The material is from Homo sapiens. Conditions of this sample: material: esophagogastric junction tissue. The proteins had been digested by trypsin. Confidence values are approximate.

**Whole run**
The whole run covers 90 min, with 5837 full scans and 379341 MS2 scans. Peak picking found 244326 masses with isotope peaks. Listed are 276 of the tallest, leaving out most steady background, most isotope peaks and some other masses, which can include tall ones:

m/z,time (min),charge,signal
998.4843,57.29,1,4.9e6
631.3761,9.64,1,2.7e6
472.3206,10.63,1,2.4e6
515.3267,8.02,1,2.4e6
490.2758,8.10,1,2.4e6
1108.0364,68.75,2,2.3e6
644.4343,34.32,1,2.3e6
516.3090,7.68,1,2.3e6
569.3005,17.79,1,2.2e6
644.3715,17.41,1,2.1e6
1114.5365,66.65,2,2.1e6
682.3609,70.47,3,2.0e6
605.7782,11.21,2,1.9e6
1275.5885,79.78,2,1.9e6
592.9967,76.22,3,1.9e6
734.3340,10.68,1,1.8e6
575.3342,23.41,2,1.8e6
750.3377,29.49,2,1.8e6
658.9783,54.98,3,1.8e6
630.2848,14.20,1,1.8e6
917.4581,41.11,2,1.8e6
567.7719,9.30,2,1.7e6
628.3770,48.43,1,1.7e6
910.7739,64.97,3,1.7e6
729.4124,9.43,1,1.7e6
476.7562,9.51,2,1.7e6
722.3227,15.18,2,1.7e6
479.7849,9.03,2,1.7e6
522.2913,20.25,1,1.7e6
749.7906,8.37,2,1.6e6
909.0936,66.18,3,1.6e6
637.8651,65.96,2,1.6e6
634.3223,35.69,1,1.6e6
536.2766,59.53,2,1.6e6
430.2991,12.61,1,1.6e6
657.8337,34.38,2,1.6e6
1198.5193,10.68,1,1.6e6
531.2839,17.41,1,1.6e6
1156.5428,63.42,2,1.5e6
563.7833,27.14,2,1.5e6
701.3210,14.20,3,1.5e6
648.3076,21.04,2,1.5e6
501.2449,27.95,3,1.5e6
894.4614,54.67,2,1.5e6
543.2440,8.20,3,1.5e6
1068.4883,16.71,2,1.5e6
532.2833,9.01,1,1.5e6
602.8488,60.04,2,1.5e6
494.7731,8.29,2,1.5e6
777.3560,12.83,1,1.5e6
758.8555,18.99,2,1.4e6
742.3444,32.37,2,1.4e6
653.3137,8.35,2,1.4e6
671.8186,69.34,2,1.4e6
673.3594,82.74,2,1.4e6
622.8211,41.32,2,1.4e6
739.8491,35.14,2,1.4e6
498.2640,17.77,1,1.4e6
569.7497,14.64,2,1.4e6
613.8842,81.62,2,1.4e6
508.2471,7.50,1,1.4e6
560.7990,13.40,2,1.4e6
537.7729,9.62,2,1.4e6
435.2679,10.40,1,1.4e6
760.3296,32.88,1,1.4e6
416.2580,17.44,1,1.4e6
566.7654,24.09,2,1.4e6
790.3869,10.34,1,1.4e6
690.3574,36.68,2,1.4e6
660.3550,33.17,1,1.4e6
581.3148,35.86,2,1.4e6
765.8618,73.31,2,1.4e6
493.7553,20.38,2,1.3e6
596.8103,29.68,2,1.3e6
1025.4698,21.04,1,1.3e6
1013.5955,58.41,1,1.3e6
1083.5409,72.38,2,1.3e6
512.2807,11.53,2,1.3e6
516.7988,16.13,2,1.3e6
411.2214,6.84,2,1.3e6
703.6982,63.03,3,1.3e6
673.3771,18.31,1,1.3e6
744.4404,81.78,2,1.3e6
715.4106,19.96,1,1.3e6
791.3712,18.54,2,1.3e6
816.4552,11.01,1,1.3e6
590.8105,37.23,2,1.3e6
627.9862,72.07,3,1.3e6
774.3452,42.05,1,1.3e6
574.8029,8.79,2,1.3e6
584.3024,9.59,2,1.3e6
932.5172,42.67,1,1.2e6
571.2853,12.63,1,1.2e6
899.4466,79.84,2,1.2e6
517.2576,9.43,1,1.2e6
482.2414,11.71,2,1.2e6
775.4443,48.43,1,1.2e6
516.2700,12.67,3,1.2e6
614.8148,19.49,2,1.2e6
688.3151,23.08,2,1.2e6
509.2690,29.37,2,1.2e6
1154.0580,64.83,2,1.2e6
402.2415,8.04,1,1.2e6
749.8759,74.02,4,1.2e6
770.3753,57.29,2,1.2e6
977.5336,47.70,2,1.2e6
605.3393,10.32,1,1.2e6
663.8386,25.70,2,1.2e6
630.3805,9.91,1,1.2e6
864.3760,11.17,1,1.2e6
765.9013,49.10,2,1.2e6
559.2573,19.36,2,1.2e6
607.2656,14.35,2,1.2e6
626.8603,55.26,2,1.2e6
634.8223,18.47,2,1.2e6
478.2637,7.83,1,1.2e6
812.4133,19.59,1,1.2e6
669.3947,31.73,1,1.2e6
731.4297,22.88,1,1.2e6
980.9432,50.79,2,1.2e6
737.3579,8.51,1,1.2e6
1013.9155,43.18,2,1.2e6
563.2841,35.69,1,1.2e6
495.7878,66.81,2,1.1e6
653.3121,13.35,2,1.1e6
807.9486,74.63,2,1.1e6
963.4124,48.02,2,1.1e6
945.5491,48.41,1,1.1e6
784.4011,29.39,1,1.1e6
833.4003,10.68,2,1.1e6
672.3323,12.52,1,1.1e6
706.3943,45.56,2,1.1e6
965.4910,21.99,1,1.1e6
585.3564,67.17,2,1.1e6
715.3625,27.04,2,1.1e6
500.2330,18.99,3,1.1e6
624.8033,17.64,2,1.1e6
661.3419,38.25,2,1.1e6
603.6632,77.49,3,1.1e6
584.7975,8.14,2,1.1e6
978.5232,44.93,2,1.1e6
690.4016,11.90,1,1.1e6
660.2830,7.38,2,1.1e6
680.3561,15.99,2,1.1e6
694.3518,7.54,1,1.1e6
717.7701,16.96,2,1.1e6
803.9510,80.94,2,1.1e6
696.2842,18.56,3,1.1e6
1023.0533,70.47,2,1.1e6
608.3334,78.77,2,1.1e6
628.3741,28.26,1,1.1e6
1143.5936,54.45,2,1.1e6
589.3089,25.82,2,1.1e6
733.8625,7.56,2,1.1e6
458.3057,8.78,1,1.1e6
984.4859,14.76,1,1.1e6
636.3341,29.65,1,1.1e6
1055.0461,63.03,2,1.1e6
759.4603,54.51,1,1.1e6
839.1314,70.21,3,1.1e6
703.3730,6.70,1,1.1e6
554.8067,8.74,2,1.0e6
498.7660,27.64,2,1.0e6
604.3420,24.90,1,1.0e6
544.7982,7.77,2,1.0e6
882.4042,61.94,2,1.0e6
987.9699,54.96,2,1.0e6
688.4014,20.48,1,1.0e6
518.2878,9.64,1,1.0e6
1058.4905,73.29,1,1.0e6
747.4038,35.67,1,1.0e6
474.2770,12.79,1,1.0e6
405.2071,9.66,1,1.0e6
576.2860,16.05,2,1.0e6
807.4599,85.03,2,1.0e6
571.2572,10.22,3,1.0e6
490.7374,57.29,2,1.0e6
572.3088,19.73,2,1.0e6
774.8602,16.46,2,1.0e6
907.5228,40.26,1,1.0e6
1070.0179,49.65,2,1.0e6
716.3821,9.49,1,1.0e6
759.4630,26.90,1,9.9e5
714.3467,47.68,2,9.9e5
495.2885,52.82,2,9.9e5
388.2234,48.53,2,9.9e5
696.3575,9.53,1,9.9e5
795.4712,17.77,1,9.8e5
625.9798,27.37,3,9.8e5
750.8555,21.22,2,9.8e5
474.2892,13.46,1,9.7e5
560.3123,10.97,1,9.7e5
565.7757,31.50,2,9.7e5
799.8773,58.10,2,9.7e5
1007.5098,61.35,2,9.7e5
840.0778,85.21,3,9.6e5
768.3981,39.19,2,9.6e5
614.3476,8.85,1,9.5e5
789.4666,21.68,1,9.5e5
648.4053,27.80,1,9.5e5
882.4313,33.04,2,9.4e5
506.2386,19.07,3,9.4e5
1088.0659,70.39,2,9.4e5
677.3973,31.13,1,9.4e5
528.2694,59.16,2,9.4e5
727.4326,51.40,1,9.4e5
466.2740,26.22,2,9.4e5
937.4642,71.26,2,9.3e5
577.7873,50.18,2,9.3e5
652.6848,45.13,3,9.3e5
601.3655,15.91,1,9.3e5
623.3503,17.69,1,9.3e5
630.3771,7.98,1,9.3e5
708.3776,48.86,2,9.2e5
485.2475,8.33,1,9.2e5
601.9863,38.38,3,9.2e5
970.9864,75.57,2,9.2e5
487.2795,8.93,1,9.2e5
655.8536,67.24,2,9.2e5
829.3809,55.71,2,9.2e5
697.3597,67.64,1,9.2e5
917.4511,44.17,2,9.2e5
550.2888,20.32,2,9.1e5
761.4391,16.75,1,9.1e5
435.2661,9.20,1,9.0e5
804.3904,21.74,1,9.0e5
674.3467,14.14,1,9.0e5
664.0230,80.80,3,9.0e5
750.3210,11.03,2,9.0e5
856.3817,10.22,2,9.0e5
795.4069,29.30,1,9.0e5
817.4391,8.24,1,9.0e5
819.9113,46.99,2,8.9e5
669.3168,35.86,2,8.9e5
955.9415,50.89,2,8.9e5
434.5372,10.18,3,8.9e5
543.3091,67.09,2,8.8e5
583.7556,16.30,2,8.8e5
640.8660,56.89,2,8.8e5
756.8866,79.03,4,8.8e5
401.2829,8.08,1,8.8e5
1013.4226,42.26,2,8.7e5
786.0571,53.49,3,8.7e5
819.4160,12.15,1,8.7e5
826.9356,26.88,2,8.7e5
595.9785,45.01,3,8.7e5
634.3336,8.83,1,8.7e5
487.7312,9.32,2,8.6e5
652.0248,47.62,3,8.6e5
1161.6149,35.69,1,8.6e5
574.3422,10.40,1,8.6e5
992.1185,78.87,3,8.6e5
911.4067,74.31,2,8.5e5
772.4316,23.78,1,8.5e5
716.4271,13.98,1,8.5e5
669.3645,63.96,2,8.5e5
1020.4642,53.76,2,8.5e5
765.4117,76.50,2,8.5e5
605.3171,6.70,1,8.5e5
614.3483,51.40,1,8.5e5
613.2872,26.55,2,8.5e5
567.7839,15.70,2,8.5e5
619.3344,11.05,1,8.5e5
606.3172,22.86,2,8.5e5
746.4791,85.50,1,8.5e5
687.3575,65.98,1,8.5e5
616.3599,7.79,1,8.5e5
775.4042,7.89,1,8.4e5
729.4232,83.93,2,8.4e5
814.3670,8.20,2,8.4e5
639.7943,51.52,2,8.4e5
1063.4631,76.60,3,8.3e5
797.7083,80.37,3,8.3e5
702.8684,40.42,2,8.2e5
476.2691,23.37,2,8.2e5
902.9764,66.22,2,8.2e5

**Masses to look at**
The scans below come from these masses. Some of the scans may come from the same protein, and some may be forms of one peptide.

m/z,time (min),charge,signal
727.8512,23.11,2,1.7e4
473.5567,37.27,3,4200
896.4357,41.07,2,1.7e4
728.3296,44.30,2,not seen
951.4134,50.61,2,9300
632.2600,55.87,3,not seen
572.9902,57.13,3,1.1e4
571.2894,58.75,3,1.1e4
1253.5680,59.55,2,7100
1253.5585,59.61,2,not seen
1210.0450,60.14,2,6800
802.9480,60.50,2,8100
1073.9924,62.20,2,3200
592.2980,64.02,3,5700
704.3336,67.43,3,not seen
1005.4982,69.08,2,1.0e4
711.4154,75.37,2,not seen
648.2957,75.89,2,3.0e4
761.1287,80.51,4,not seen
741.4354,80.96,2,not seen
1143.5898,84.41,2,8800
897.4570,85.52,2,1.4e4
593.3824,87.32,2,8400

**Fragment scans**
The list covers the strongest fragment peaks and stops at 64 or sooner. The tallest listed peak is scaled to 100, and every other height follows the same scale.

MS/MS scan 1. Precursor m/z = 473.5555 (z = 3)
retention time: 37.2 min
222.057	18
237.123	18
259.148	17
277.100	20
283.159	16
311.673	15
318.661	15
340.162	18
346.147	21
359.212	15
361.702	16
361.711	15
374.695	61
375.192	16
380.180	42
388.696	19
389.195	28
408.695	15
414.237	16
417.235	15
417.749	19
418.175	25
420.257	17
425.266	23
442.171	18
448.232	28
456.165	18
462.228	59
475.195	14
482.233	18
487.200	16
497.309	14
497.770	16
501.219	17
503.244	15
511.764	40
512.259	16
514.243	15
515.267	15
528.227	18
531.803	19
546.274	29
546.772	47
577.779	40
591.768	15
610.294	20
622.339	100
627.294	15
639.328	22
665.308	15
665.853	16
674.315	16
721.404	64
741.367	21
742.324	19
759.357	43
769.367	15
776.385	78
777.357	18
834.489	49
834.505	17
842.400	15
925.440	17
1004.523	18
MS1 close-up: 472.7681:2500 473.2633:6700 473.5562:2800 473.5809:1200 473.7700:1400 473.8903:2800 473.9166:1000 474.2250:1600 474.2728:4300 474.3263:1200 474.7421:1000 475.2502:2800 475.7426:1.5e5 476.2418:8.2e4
Proposed sequence: KFHPEHFVC[+57.0215]AF (98%)
Fragment annotation:
mz,ion
237.12,y_2
259.15,b_2-NH3
380.18,b_6-NH3^2
388.70,b_6^2
462.23,b_7^2
501.22,internal-HPEH
503.24,b_8-NH3^2
511.76,b_8^2
610.29,internal-PEHFV
627.29,b_10^2
639.33,b_5
759.36,b_6-NH3
776.39,b_6
1004.52,b_8-H2O

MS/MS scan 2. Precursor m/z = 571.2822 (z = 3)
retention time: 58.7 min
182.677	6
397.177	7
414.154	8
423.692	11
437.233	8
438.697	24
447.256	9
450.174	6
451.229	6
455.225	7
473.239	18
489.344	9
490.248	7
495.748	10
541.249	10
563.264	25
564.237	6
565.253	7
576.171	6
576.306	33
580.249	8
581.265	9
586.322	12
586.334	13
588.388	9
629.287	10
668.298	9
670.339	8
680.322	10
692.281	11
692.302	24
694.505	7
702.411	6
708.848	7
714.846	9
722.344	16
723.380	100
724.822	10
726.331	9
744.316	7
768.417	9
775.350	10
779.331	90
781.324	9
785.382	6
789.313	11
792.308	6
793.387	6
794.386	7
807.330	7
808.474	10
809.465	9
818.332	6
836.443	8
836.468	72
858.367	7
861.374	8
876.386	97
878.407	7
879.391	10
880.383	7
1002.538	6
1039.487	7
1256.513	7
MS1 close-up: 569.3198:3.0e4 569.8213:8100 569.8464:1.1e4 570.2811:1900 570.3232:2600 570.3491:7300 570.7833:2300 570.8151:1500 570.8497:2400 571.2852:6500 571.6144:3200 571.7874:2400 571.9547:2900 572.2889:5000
Proposed sequence: LHPDIFLPSEIC[+57.0215]DR (99%)
Fragment annotation:
mz,ion
438.70,y_7^2
450.17,y_3
473.24,internal-PDIF
563.26,y_4
576.31,b_5
586.32,internal-PDIFL
692.30,y_5
722.34,y_12-H2O^2
723.38,b_6
779.33,y_6
808.47,a_7
836.47,b_7
858.37,y_7-H2O
876.39,y_7
1002.54,b_9-H2O

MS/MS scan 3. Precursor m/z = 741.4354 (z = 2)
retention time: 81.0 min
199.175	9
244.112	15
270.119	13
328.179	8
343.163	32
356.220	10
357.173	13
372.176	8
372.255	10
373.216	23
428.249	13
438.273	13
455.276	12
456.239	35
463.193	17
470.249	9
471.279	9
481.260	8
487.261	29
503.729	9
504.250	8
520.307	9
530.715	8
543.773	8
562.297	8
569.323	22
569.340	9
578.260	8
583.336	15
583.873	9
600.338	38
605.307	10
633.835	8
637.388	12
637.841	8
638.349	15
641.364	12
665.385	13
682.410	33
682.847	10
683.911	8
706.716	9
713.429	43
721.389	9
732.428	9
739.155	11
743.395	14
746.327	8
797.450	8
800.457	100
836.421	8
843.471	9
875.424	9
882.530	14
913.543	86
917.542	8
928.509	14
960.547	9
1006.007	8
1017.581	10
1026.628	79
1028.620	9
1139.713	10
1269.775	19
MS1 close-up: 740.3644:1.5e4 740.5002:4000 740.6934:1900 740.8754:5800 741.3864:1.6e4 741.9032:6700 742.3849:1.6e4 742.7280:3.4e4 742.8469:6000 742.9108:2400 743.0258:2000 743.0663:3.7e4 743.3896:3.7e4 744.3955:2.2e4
Proposed sequence: VNELLLSILNPTR (99%)
Fragment annotation:
mz,ion
343.16,b_3
357.17,internal-NEL
373.22,y_3
428.25,a_4
438.27,internal-ILNP
456.24,b_4
487.26,y_4
569.32,b_5
600.34,y_5
665.39,b_6-NH3
682.41,b_6
713.43,y_6
732.43,parent-H2O^2
800.46,y_7
882.53,b_8
913.54,y_8
1026.63,y_9
1139.71,y_10

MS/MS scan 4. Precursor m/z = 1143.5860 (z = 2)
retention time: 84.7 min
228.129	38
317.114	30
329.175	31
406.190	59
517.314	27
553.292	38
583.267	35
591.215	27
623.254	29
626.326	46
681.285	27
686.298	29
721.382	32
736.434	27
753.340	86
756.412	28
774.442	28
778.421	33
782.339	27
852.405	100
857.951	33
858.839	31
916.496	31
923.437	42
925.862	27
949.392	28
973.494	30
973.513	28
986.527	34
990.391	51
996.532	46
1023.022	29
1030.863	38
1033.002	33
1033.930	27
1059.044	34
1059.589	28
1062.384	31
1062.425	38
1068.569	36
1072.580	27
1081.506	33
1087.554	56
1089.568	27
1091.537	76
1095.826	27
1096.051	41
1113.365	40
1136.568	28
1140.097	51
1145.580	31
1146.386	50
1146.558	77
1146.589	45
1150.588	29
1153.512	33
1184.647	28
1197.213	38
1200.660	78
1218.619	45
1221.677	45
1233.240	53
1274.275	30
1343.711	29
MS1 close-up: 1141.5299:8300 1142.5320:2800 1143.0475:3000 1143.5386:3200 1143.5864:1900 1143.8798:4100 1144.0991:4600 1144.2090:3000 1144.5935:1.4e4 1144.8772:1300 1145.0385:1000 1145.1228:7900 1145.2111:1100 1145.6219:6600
Proposed sequence: [+26.0157]-SINPDEAVAYGAAVQAAILSGDK (40%) or other (60%)
Fragment annotation:
mz,ion
406.19,y_4
753.34,b_7
756.41,y_8-H2O
774.44,y_8
852.41,b_8
923.44,b_9
973.49,y_20^2
1072.58,y_11
1200.66,y_13

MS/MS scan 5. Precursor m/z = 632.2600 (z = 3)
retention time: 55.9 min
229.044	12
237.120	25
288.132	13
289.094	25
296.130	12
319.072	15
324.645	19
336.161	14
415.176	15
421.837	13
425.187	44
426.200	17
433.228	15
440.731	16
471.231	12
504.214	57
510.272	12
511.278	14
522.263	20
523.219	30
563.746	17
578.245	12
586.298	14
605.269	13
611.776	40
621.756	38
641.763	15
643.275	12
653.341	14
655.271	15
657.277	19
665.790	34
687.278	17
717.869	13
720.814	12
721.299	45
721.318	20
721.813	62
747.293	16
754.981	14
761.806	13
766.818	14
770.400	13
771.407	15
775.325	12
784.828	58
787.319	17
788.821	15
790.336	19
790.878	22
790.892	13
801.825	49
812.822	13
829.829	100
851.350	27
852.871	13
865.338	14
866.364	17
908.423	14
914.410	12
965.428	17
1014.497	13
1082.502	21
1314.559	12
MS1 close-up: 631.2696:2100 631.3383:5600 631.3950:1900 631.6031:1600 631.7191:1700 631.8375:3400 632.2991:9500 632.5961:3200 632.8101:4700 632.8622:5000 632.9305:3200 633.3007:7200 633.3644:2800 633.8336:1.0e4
Proposed sequence: TWHPEHFFC[+57.0215]AQC[+57.0215]GAF (99%)
Fragment annotation:
mz,ion
237.12,y_2
288.13,b_2
289.09,internal-C[+57.0215]GA
425.19,b_3
621.76,b_9^2
657.28,b_10^2
687.28,y_11^2
721.32,b_11^2
829.83,b_13^2
865.34,b_14^2
1082.50,b_8

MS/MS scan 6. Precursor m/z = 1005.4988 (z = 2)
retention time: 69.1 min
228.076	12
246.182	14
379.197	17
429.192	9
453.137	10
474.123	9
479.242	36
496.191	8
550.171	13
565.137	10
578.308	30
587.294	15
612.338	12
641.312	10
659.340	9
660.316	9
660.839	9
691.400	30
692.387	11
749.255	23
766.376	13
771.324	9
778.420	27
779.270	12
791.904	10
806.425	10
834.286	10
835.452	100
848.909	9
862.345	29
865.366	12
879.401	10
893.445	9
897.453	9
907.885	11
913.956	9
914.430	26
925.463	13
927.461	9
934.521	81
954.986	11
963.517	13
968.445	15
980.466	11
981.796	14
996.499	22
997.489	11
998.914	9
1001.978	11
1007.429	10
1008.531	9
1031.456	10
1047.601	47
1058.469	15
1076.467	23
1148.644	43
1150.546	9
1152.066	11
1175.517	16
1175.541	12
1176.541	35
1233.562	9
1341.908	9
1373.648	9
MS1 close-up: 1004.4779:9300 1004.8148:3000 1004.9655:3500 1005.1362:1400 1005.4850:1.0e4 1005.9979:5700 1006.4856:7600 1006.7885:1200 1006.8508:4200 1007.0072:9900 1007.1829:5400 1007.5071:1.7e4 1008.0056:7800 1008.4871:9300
Proposed sequence: IAEDC[+57.0215]C[+57.0215]LTIVGSLVTSGSK (99%)
Fragment annotation:
mz,ion
429.19,b_4
479.24,y_5
565.14,internal-EDC[+57.0215]C[+57.0215]
578.31,y_6
691.40,y_7
749.26,b_6
778.42,y_8
835.45,y_9
848.91,y_16^2
862.35,b_7
934.52,y_10
996.50,parent-H2O^2
1047.60,y_11
1058.47,b_9-H2O
1076.47,b_9
1148.64,y_12
1175.54,b_10

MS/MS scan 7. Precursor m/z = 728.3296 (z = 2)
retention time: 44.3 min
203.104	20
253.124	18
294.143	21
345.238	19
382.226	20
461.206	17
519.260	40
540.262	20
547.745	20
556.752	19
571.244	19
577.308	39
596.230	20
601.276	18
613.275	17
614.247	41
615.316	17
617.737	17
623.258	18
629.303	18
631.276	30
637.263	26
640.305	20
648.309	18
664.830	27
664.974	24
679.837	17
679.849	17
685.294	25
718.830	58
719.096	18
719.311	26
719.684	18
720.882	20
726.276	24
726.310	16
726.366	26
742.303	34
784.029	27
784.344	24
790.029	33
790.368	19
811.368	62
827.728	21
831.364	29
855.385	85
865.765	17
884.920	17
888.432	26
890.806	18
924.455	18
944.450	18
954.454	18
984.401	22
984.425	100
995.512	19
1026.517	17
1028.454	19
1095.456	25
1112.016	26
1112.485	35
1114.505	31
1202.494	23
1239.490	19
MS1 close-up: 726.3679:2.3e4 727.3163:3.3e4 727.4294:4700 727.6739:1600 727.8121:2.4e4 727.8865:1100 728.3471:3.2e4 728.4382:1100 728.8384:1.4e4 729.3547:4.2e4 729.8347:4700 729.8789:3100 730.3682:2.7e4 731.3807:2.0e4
Proposed sequence: ETLQELQC[+57.0215]FC[+57.0215]K (99%)
Fragment annotation:
mz,ion
203.10,a_2
547.75,y_8-H2O^2
556.75,y_8^2
596.23,y_4-H2O
601.28,b_5
614.25,y_4
742.30,y_5
855.39,y_6
984.43,y_7
1095.46,y_8-NH3
1112.49,y_8

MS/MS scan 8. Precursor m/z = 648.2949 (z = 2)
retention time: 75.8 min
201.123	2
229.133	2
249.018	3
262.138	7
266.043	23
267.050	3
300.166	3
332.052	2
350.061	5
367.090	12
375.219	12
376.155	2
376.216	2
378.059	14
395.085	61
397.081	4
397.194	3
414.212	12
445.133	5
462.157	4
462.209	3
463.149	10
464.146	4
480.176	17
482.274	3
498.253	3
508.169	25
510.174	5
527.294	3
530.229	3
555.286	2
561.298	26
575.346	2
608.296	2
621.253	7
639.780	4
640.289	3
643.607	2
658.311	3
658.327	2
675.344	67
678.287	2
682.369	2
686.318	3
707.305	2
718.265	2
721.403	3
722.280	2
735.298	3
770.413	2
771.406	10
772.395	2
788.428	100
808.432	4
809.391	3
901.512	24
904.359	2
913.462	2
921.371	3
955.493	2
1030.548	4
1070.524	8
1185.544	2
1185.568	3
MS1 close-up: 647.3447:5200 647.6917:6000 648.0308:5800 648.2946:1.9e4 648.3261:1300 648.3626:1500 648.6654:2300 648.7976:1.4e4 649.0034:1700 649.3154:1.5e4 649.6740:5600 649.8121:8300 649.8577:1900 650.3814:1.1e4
Proposed sequence: C[+47.9847]NEIINWLDK (85%) or other (15%)
Fragment annotation:
mz,ion
249.02,b_2-NH3
262.14,y_2
266.04,b_2
367.09,a_3
375.22,y_3
378.06,b_3-NH3
395.09,b_3
414.21,internal-INW
480.18,a_4
508.17,b_4
527.29,internal-IINW
561.30,y_4
621.25,b_5
639.78,parent-NH3^2
658.31,y_5-NH3
675.34,y_5
718.27,b_6-NH3
735.30,b_6
770.41,y_6-H2O
771.41,y_6-NH3
788.43,y_6
901.51,y_7
904.36,b_7-NH3
921.37,b_7
1030.55,y_8

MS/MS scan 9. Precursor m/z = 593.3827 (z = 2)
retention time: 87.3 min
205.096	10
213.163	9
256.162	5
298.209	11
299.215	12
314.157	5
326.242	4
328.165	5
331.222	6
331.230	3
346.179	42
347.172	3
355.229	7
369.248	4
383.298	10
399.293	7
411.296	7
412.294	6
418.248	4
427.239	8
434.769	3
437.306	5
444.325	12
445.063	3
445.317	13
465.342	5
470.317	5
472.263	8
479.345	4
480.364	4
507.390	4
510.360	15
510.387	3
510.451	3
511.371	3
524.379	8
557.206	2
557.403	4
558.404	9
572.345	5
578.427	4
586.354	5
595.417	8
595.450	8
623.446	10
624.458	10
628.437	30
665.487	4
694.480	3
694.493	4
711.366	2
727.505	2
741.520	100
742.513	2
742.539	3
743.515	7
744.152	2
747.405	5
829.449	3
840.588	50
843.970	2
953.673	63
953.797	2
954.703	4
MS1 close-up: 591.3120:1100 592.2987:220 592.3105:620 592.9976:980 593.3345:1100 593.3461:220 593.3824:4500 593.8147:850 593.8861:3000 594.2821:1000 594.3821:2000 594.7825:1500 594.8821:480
Proposed sequence: TMLVLALLLAK (99%)
Fragment annotation:
mz,ion
298.21,internal-LAL
326.24,internal-LVL
328.17,b_3-H2O
331.23,y_3
346.18,b_3
411.30,internal-LALL
427.24,b_4-H2O
557.40,y_5
628.44,y_6
741.52,y_7
840.59,y_8
953.67,y_9

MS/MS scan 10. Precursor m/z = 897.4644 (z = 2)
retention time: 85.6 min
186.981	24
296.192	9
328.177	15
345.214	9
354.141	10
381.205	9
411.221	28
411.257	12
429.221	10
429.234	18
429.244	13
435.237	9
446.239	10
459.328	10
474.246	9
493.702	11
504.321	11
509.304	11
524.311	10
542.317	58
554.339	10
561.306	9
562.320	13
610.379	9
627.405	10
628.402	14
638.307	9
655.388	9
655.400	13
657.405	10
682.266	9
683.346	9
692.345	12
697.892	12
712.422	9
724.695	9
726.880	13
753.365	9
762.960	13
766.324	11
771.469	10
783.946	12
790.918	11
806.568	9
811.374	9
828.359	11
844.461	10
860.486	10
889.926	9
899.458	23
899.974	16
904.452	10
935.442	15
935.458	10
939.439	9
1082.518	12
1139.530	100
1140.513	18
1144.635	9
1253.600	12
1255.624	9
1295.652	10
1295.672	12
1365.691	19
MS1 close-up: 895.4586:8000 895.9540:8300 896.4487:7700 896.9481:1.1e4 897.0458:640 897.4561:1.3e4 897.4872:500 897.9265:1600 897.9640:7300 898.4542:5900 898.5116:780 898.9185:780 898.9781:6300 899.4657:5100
Proposed sequence: VDITLLGFENMSWIR (99%)
Fragment annotation:
mz,ion
411.22,b_4-H2O
429.23,b_4
524.31,b_5-H2O
542.32,b_5
561.31,y_4
627.41,a_6
655.40,b_6
683.35,y_11^2
692.35,y_5
712.42,b_7
935.44,y_7
1082.52,y_8
1139.53,y_9
1365.69,y_11

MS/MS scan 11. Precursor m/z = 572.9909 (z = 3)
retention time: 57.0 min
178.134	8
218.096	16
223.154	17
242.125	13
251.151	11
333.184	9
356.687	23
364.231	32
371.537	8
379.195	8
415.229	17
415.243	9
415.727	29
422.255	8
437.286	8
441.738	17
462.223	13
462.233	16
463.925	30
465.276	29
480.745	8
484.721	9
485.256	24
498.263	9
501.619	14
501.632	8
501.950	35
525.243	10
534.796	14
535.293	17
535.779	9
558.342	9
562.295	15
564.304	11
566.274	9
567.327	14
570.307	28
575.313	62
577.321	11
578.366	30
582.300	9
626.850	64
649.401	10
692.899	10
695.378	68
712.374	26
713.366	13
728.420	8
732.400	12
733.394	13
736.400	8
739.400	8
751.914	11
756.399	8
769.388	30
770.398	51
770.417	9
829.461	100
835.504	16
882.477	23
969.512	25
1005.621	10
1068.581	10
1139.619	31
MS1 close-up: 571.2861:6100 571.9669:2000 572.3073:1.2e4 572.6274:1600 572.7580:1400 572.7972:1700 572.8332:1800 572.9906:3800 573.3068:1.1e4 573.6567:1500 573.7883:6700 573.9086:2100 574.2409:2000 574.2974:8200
Proposed sequence: TLLHLAVSLGHLESAR (99%)
Fragment annotation:
mz,ion
223.15,internal-LH-CO
251.15,internal-LH
333.18,y_3
356.69,y_6^2
364.23,internal-LLH
437.29,a_4
441.74,y_8^2
462.23,y_4
463.93,y_13^3
465.28,b_4
485.26,y_9^2
501.62,y_14^3
534.80,y_10^2
535.29,y_10^2 iso1
567.33,parent-NH3^3
570.31,y_11^2
575.31,y_5
578.37,b_5
626.85,y_12^2
649.40,b_6
692.90,b_13^2
695.38,y_13^2
712.37,y_6
751.91,y_14^2
769.39,y_7
835.50,b_8
882.48,y_8
969.51,y_9
1005.62,b_10
1068.58,y_10
1139.62,y_11

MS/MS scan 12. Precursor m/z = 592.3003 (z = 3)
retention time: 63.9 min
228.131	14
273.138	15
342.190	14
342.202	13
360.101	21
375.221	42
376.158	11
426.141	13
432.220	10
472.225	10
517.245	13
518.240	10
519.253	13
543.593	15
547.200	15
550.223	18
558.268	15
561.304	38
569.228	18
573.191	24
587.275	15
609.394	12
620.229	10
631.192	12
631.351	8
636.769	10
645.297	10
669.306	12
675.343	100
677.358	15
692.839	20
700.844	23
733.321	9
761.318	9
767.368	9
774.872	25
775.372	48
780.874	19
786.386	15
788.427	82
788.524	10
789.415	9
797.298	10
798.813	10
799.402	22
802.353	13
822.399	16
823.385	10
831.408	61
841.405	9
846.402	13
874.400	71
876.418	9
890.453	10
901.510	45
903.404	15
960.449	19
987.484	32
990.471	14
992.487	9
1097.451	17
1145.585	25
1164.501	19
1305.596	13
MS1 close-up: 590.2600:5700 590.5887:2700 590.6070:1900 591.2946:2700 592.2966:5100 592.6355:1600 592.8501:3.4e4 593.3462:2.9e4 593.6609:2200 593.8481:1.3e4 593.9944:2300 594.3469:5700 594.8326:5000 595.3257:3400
Relative to scan 8, the neutral mass is about 479.30 Da heavier. Recurring here: scan 8's y_3, y_4, y_5, y_6 and y_7. Shifted by that mass: that scan's b_3 to 874.40 (b_7 here), b_4 to 987.48 (b_8 here).
Proposed sequence: ILDKC[+57.0215]N[+0.9840]EIINWLDK (95%)
Fragment annotation:
mz,ion
342.20,b_3
375.22,y_3
517.25,internal-LDKC[+57.0215]
561.30,y_4
675.34,y_5
700.84,b_11^2
774.87,y_12^2
788.43,y_6
822.40,y_13-H2O^2
831.41,y_13^2
846.40,a_7
874.40,b_7
901.51,y_7
987.48,b_8
1145.59,y_9
1305.60,y_10

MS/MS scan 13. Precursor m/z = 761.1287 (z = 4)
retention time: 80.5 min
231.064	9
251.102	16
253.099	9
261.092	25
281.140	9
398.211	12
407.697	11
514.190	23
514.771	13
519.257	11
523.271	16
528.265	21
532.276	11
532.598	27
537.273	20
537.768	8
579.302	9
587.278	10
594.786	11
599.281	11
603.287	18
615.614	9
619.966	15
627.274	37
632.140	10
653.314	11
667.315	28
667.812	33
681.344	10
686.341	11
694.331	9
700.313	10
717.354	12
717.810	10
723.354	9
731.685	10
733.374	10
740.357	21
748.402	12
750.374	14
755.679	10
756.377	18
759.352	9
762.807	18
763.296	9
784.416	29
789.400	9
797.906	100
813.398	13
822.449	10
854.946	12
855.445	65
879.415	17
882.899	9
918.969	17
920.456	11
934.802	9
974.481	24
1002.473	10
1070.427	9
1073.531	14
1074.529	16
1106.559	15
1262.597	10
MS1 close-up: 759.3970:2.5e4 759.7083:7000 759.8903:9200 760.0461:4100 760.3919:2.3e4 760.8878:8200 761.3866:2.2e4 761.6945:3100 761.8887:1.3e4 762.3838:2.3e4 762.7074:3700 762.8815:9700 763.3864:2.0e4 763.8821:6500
Proposed sequence: SPSPVHGAGPSVMEIPWDDLIALC[+57.0215]INHK isolated at M+1 (90%)
Fragment annotation:
mz,ion
398.21,y_3
514.19,internal-PWDD
528.27,b_12-H2O^2
532.28,y_13^3
537.27,b_12^2
627.27,internal-PWDDL
667.32,b_14^2
667.81,b_14^2 iso1
733.37,b_8
740.36,internal-PWDDLI
756.38,parent-H2O^4
784.42,y_6
789.40,y_13-NH3^2
797.91,y_13^2
855.45,y_7
918.97,y_15^2
974.48,b_11
1073.53,b_12
1074.53,b_12 iso1

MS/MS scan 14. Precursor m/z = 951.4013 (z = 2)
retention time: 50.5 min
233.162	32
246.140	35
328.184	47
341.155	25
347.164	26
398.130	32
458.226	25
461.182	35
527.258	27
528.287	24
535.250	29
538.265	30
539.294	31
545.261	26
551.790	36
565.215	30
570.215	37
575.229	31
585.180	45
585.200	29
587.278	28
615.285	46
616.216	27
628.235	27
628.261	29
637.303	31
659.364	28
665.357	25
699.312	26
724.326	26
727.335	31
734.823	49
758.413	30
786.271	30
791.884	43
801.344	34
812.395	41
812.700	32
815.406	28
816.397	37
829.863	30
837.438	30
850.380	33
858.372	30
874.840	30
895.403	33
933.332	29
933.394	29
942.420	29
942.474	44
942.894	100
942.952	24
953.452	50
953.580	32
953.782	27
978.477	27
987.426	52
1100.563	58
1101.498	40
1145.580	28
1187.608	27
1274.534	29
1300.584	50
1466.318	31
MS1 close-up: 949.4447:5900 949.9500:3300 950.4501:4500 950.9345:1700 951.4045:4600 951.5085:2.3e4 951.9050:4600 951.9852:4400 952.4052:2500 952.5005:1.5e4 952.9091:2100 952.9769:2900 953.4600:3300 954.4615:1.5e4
Proposed sequence: GEDNWAELMEVNHDDK (90%)
Fragment annotation:
mz,ion
398.13,b_4-H2O
585.20,b_5-NH3
615.29,y_10^2
628.26,y_5
727.34,y_6
734.82,y_12-H2O^2
858.37,y_14^2
942.89,parent-NH3^2
987.43,y_8
1274.53,b_11
1300.58,y_11

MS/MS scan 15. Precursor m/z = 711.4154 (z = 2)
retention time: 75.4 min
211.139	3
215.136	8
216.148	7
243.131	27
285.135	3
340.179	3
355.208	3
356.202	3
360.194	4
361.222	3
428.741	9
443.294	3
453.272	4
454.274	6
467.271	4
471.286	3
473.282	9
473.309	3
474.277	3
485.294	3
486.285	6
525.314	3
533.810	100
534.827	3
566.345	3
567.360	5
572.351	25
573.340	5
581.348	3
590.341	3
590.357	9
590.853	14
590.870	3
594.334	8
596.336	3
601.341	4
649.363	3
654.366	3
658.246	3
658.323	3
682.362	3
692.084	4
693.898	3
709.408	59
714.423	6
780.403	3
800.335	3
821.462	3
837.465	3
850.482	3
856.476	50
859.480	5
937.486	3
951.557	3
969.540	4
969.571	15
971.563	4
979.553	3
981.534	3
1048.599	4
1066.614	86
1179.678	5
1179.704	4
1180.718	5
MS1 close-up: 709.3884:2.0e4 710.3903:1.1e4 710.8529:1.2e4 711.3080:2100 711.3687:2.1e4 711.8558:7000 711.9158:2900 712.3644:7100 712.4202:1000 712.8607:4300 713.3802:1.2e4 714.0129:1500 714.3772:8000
Proposed sequence: IEIPLFHVLNAR (99%)
Fragment annotation:
mz,ion
215.14,a_2
243.13,b_2
285.14,internal-FH
355.21,y_6^2
360.19,y_3
428.74,y_7^2
453.27,b_4
473.28,y_4
485.29,y_8^2
533.81,y_9^2
566.35,b_5
572.35,y_5
590.36,y_10^2
594.33,internal-PLFHV
709.41,y_6
850.48,b_7
856.48,y_7
969.57,y_8
1066.61,y_9
1179.70,y_10

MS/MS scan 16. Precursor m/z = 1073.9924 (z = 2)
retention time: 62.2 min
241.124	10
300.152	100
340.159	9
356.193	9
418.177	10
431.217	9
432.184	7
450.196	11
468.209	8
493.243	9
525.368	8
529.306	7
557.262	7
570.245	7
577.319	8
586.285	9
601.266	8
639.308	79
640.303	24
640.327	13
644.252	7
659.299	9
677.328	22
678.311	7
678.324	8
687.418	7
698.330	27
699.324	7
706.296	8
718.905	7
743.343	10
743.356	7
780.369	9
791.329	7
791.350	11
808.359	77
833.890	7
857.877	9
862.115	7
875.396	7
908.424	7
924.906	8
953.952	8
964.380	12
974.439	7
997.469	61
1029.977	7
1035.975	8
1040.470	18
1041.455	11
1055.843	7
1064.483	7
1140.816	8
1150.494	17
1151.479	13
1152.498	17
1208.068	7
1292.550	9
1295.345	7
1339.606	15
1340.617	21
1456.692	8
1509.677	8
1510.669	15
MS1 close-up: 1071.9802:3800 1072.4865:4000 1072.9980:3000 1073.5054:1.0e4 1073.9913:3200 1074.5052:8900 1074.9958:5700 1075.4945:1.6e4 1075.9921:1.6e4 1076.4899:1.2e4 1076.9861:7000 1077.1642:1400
Proposed sequence: LYQSAGGMPGGMPGGFPGGGAPPS (60%) or other (40%)
Fragment annotation:
mz,ion
300.15,y_3
340.16,internal-PGGGA
450.20,internal-YQSA
639.31,y_8
677.33,b_7
780.37,a_8
791.33,b_8-NH3
808.36,b_8
997.47,y_12
1150.49,b_12
1339.61,y_16
1340.62,y_16 iso1
1509.68,y_18-H2O

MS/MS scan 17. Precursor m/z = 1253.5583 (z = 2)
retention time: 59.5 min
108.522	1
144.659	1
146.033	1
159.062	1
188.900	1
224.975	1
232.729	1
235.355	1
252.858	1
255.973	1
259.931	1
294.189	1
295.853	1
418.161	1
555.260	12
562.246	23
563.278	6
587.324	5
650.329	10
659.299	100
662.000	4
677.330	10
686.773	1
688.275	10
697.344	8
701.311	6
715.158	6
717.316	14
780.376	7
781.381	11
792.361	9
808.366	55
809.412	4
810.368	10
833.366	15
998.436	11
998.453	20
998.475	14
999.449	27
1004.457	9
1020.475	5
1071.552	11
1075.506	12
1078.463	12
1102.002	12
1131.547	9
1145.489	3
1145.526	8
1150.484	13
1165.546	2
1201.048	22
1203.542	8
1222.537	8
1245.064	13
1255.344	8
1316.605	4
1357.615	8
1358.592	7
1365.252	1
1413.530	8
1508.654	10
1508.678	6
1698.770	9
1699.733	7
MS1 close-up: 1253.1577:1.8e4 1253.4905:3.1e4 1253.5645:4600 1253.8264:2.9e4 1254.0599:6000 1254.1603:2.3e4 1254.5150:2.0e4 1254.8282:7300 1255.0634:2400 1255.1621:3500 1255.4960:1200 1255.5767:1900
Proposed sequence: LYQSAGGMPGGMPGGFPGGGAPPSGGASS (90%)
Fragment annotation:
mz,ion
562.25,y_7
563.28,b_5
659.30,y_8
677.33,b_7
780.38,a_8
808.37,b_8
998.45,y_13
1145.53,y_14
1150.48,b_12
1245.06,parent-NH3^2
1508.68,b_16
1698.77,y_21

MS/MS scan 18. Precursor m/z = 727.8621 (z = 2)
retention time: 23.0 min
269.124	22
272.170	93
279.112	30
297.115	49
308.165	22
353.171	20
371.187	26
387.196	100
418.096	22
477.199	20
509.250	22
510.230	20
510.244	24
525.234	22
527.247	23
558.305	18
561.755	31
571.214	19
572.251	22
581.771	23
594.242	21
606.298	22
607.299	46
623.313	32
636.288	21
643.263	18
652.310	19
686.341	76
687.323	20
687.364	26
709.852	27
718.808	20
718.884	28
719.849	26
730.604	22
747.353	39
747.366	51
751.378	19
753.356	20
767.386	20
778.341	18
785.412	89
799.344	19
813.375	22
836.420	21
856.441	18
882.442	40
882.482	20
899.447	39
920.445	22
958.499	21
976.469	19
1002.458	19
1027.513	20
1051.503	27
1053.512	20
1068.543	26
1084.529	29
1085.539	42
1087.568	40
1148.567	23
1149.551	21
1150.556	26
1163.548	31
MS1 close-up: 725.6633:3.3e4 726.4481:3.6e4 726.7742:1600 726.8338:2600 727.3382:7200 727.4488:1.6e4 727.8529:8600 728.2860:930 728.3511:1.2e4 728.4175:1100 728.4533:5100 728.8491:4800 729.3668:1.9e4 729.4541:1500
Proposed sequence: ELQGQNVEAVDPR (99%)
Fragment annotation:
mz,ion
272.17,y_2
371.19,b_3
387.20,y_3
652.31,b_6-H2O
686.34,y_6
751.38,b_7-H2O
767.39,y_7-H2O
785.41,y_7
899.45,y_8
1027.51,y_9
1051.50,b_10-NH3
1068.54,b_10
1084.53,y_10

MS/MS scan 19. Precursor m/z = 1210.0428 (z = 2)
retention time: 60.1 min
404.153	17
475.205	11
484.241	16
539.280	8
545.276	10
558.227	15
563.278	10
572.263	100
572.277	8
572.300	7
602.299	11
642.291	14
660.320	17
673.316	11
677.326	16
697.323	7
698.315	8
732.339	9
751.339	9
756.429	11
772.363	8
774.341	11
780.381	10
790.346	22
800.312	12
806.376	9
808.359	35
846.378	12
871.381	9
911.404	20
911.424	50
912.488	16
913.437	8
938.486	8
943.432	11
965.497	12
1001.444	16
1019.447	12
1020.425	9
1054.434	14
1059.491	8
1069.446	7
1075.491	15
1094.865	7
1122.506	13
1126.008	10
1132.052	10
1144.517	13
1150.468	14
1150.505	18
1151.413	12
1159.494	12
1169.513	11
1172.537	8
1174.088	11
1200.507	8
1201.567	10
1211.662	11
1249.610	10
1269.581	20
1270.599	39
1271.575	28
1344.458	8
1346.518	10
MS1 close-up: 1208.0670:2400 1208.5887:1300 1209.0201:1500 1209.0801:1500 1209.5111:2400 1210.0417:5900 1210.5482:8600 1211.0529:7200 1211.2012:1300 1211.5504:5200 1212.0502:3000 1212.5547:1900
Relative to scan 17, this peptide measures about 87.03 Da lighter. The peaks in common include that scan's b_5, b_7, b_8 and b_12. Moved by the same mass: that scan's y_7 to 475.21 (y_6 here), y_8 to 572.26 (y_7 here), y_13 to 911.42 (y_12 here).
Proposed sequence: LYQSAGGMPGGMPGGFPGGGAPPSGGAS (90%)
Fragment annotation:
mz,ion
475.21,y_6
545.28,b_5-H2O
563.28,b_5
572.26,y_7
602.30,b_6-H2O
677.33,b_7
790.35,b_8-H2O
808.36,b_8
911.42,y_12
1001.44,b_11-H2O
1019.45,b_11
1122.51,a_12
1150.51,b_12
1172.54,y_15
1269.58,y_16

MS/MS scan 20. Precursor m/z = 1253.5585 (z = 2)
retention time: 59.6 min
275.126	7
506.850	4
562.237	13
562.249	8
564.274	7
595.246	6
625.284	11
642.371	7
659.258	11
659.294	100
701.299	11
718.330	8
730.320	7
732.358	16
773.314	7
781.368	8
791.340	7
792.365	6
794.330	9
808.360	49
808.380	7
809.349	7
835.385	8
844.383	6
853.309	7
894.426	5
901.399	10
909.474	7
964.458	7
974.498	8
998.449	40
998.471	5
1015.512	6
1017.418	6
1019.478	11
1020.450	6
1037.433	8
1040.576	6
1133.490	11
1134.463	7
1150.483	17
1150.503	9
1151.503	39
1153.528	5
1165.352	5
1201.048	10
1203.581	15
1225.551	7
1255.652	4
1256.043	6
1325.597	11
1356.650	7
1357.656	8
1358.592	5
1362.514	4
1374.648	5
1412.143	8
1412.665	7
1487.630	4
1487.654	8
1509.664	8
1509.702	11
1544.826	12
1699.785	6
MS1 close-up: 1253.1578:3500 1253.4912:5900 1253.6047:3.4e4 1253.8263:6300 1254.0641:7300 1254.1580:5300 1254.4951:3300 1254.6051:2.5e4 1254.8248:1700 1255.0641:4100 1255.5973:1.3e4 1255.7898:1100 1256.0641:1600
The same precursor as scan 17 and at about the same time. Recurring here: scan 17's b_8, b_12, y_7, y_8 and y_13.
Proposed sequence: LYQSAGGMPGGMPGGFPGGGAPPSGGASS (90%)
Fragment annotation:
mz,ion
562.25,y_7
659.29,y_8
791.34,b_8-NH3
808.36,b_8
844.38,y_11
901.40,y_12
998.45,y_13
1019.48,b_11
1133.49,b_12-NH3
1150.50,b_12
1487.65,y_18

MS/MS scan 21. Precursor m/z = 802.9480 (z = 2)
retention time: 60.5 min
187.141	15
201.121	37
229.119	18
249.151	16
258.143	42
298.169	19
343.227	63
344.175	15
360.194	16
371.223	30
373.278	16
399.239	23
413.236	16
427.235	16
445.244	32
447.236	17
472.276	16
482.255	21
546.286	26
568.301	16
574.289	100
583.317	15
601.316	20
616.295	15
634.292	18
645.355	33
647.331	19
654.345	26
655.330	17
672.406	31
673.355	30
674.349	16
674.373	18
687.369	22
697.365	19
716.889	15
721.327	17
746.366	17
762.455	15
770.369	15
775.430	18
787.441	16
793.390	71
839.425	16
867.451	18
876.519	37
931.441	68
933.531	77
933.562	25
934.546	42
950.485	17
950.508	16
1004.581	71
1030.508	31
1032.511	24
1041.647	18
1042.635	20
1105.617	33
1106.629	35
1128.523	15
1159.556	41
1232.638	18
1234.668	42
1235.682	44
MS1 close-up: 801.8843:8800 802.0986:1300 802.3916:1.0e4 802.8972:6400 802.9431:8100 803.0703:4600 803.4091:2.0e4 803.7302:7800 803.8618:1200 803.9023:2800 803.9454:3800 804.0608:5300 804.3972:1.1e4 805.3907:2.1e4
Proposed sequence: SLGIETAGGVM[+15.9949]TVLIK (99%)
Fragment annotation:
mz,ion
201.12,b_2
258.14,b_3
371.22,b_4
373.28,y_3
413.24,internal-LGIE
482.26,b_5-H2O
583.32,b_6-H2O
601.32,b_6
654.35,b_7-H2O
674.37,y_13^2
867.45,b_10-H2O
876.52,y_8
933.53,y_9
1004.58,y_10
1032.51,b_11
1105.62,y_11
1106.63,y_11 iso1
1232.64,b_13
1234.67,y_12
1235.68,y_12 iso1

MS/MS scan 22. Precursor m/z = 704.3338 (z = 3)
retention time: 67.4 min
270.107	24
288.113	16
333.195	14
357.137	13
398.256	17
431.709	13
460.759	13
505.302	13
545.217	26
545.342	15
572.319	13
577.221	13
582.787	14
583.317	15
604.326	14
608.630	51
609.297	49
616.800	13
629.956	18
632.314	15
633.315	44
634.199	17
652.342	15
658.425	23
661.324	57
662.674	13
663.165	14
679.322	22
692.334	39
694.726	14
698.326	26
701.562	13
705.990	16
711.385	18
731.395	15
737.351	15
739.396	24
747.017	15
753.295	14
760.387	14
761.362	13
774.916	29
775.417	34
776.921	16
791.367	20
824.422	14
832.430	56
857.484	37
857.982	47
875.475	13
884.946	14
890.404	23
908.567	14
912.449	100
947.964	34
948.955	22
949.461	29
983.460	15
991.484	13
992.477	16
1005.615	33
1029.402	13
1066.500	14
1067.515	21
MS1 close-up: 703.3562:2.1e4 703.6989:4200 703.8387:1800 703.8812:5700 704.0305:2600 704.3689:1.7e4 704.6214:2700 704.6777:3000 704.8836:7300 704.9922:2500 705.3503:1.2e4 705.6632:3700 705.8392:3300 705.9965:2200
Proposed sequence: [+42.0106]-SSAC[+57.0215]DAGDHYPLHLLVWK (99%)
Fragment annotation:
mz,ion
270.11,b_3-H2O
288.11,b_3
333.20,y_2
545.34,y_4
608.63,y_15^3
632.31,y_16^3
658.43,y_5
661.32,y_17^3
698.33,parent-H2O^3
739.40,y_12^2
774.92,y_13^2
775.42,y_13^2 iso1
832.43,y_14^2
908.57,y_7
912.45,y_15^2
947.96,y_16^2
991.48,y_17^2
1005.62,y_8

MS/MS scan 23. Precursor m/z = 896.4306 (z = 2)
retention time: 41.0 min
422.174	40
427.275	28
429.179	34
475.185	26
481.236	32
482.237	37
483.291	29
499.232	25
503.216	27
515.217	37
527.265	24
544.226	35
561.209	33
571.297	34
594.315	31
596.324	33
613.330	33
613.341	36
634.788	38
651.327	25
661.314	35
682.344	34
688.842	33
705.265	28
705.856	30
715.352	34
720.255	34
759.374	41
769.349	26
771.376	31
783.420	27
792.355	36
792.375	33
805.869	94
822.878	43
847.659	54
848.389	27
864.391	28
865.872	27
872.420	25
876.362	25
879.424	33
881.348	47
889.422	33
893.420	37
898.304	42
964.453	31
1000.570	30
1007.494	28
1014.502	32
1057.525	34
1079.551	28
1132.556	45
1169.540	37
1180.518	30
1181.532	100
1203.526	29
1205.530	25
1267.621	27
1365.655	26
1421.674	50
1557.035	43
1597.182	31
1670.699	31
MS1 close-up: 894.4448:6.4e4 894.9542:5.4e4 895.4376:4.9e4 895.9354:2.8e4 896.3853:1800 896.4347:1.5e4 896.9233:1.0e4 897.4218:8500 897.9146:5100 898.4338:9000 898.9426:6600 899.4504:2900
Proposed sequence: EQLQLSEATGTC[+57.0215]LGER (90%)
Fragment annotation:
mz,ion
481.24,b_4-H2O
594.32,b_5-H2O
682.34,b_6-NH3
759.37,y_14-NH3^2
792.38,y_7
893.42,y_8
964.45,y_9
1057.53,b_10
1180.52,y_11
1421.67,y_13

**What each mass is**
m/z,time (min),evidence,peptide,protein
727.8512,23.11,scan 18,ELQGQNVEAVDPR,ANKRD13A
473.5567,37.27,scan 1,KFHPEHFVC[+57.0215]AF,PXN (or a close relative)
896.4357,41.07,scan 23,EQLQLSEATGTC[+57.0215]LGER,MCM3AP
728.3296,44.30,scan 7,ETLQELQC[+57.0215]FC[+57.0215]K,MCM3AP
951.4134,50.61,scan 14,GEDNWAELMEVNHDDK,ANKRD13A
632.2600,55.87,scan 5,TWHPEHFFC[+57.0215]AQC[+57.0215]GAF,PXN
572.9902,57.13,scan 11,TLLHLAVSLGHLESAR,ANKRD13A
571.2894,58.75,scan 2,LHPDIFLPSEIC[+57.0215]DR,ZER1
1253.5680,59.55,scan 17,LYQSAGGMPGGMPGGFPGGGAPPSGGASS,HSPA8
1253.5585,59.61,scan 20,LYQSAGGMPGGMPGGFPGGGAPPSGGASS,HSPA8
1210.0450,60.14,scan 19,LYQSAGGMPGGMPGGFPGGGAPPSGGAS,HSPA8
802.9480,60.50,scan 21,SLGIETAGGVM[+15.9949]TVLIK,HSPA8
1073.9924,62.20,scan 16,LYQSAGGMPGGMPGGFPGGGAPPS (uncertain),"HSPA8, if the peptide is right"
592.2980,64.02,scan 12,ILDKC[+57.0215]N[+0.9840]EIINWLDK,HSPA8
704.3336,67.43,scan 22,[+42.0106]-SSAC[+57.0215]DAGDHYPLHLLVWK,ANKRD13A
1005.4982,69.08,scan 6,IAEDC[+57.0215]C[+57.0215]LTIVGSLVTSGSK,CRYBG1
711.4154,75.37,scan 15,IEIPLFHVLNAR,ANKRD13A (or a close relative)
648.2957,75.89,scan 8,C[+47.9847]NEIINWLDK,HSPA8
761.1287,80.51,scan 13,SPSPVHGAGPSVMEIPWDDLIALC[+57.0215]INHK isolated at M+1,MCM3AP
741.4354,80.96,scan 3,VNELLLSILNPTR,ZER1
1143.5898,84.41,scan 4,[+26.0157]-SINPDEAVAYGAAVQAAILSGDK (only a guess),"HSPA8, if the peptide is right"
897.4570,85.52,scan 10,VDITLLGFENMSWIR,ANKRD13A
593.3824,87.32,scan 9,TMLVLALLLAK,BID

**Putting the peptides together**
- Scans 1 and 5: 2 peptides of Paxillin (PXN, P49023). These scans cover residues 435-449 and 553-563 of its 591 residues. 1 of the peptides could also come from a close relative.
- Scans 2 and 3: 2 peptides of Protein zer-1 homolog (ZER1, Q7Z7L7). These scans cover residues 36-49 and 478-490 of its 766 residues.
- Scans 7, 13 and 23: 3 peptides of Germinal-center associated nuclear protein (MCM3AP, O60318). These scans cover residues 1231-1241, 1725-1752 and 1934-1949 of its 1980 residues.
- Scans 8, 12, 17, 19, 20 and 21: 5 peptides of Heat shock cognate 71 kDa protein (HSPA8, P11142). These scans cover residues 400-415, 570-583 and 610-638 of its 646 residues. Scans 4 and 16 may belong here too.
- Scans 10, 11, 14, 15, 18 and 22: 6 peptides of Ankyrin repeat domain-containing protein 13A (ANKRD13A, Q8IZ07). These scans cover residues 2-19, 28-40, 43-58, 157-171, 180-195 and 411-422 of its 590 residues. 1 of the peptides could also come from a close relative.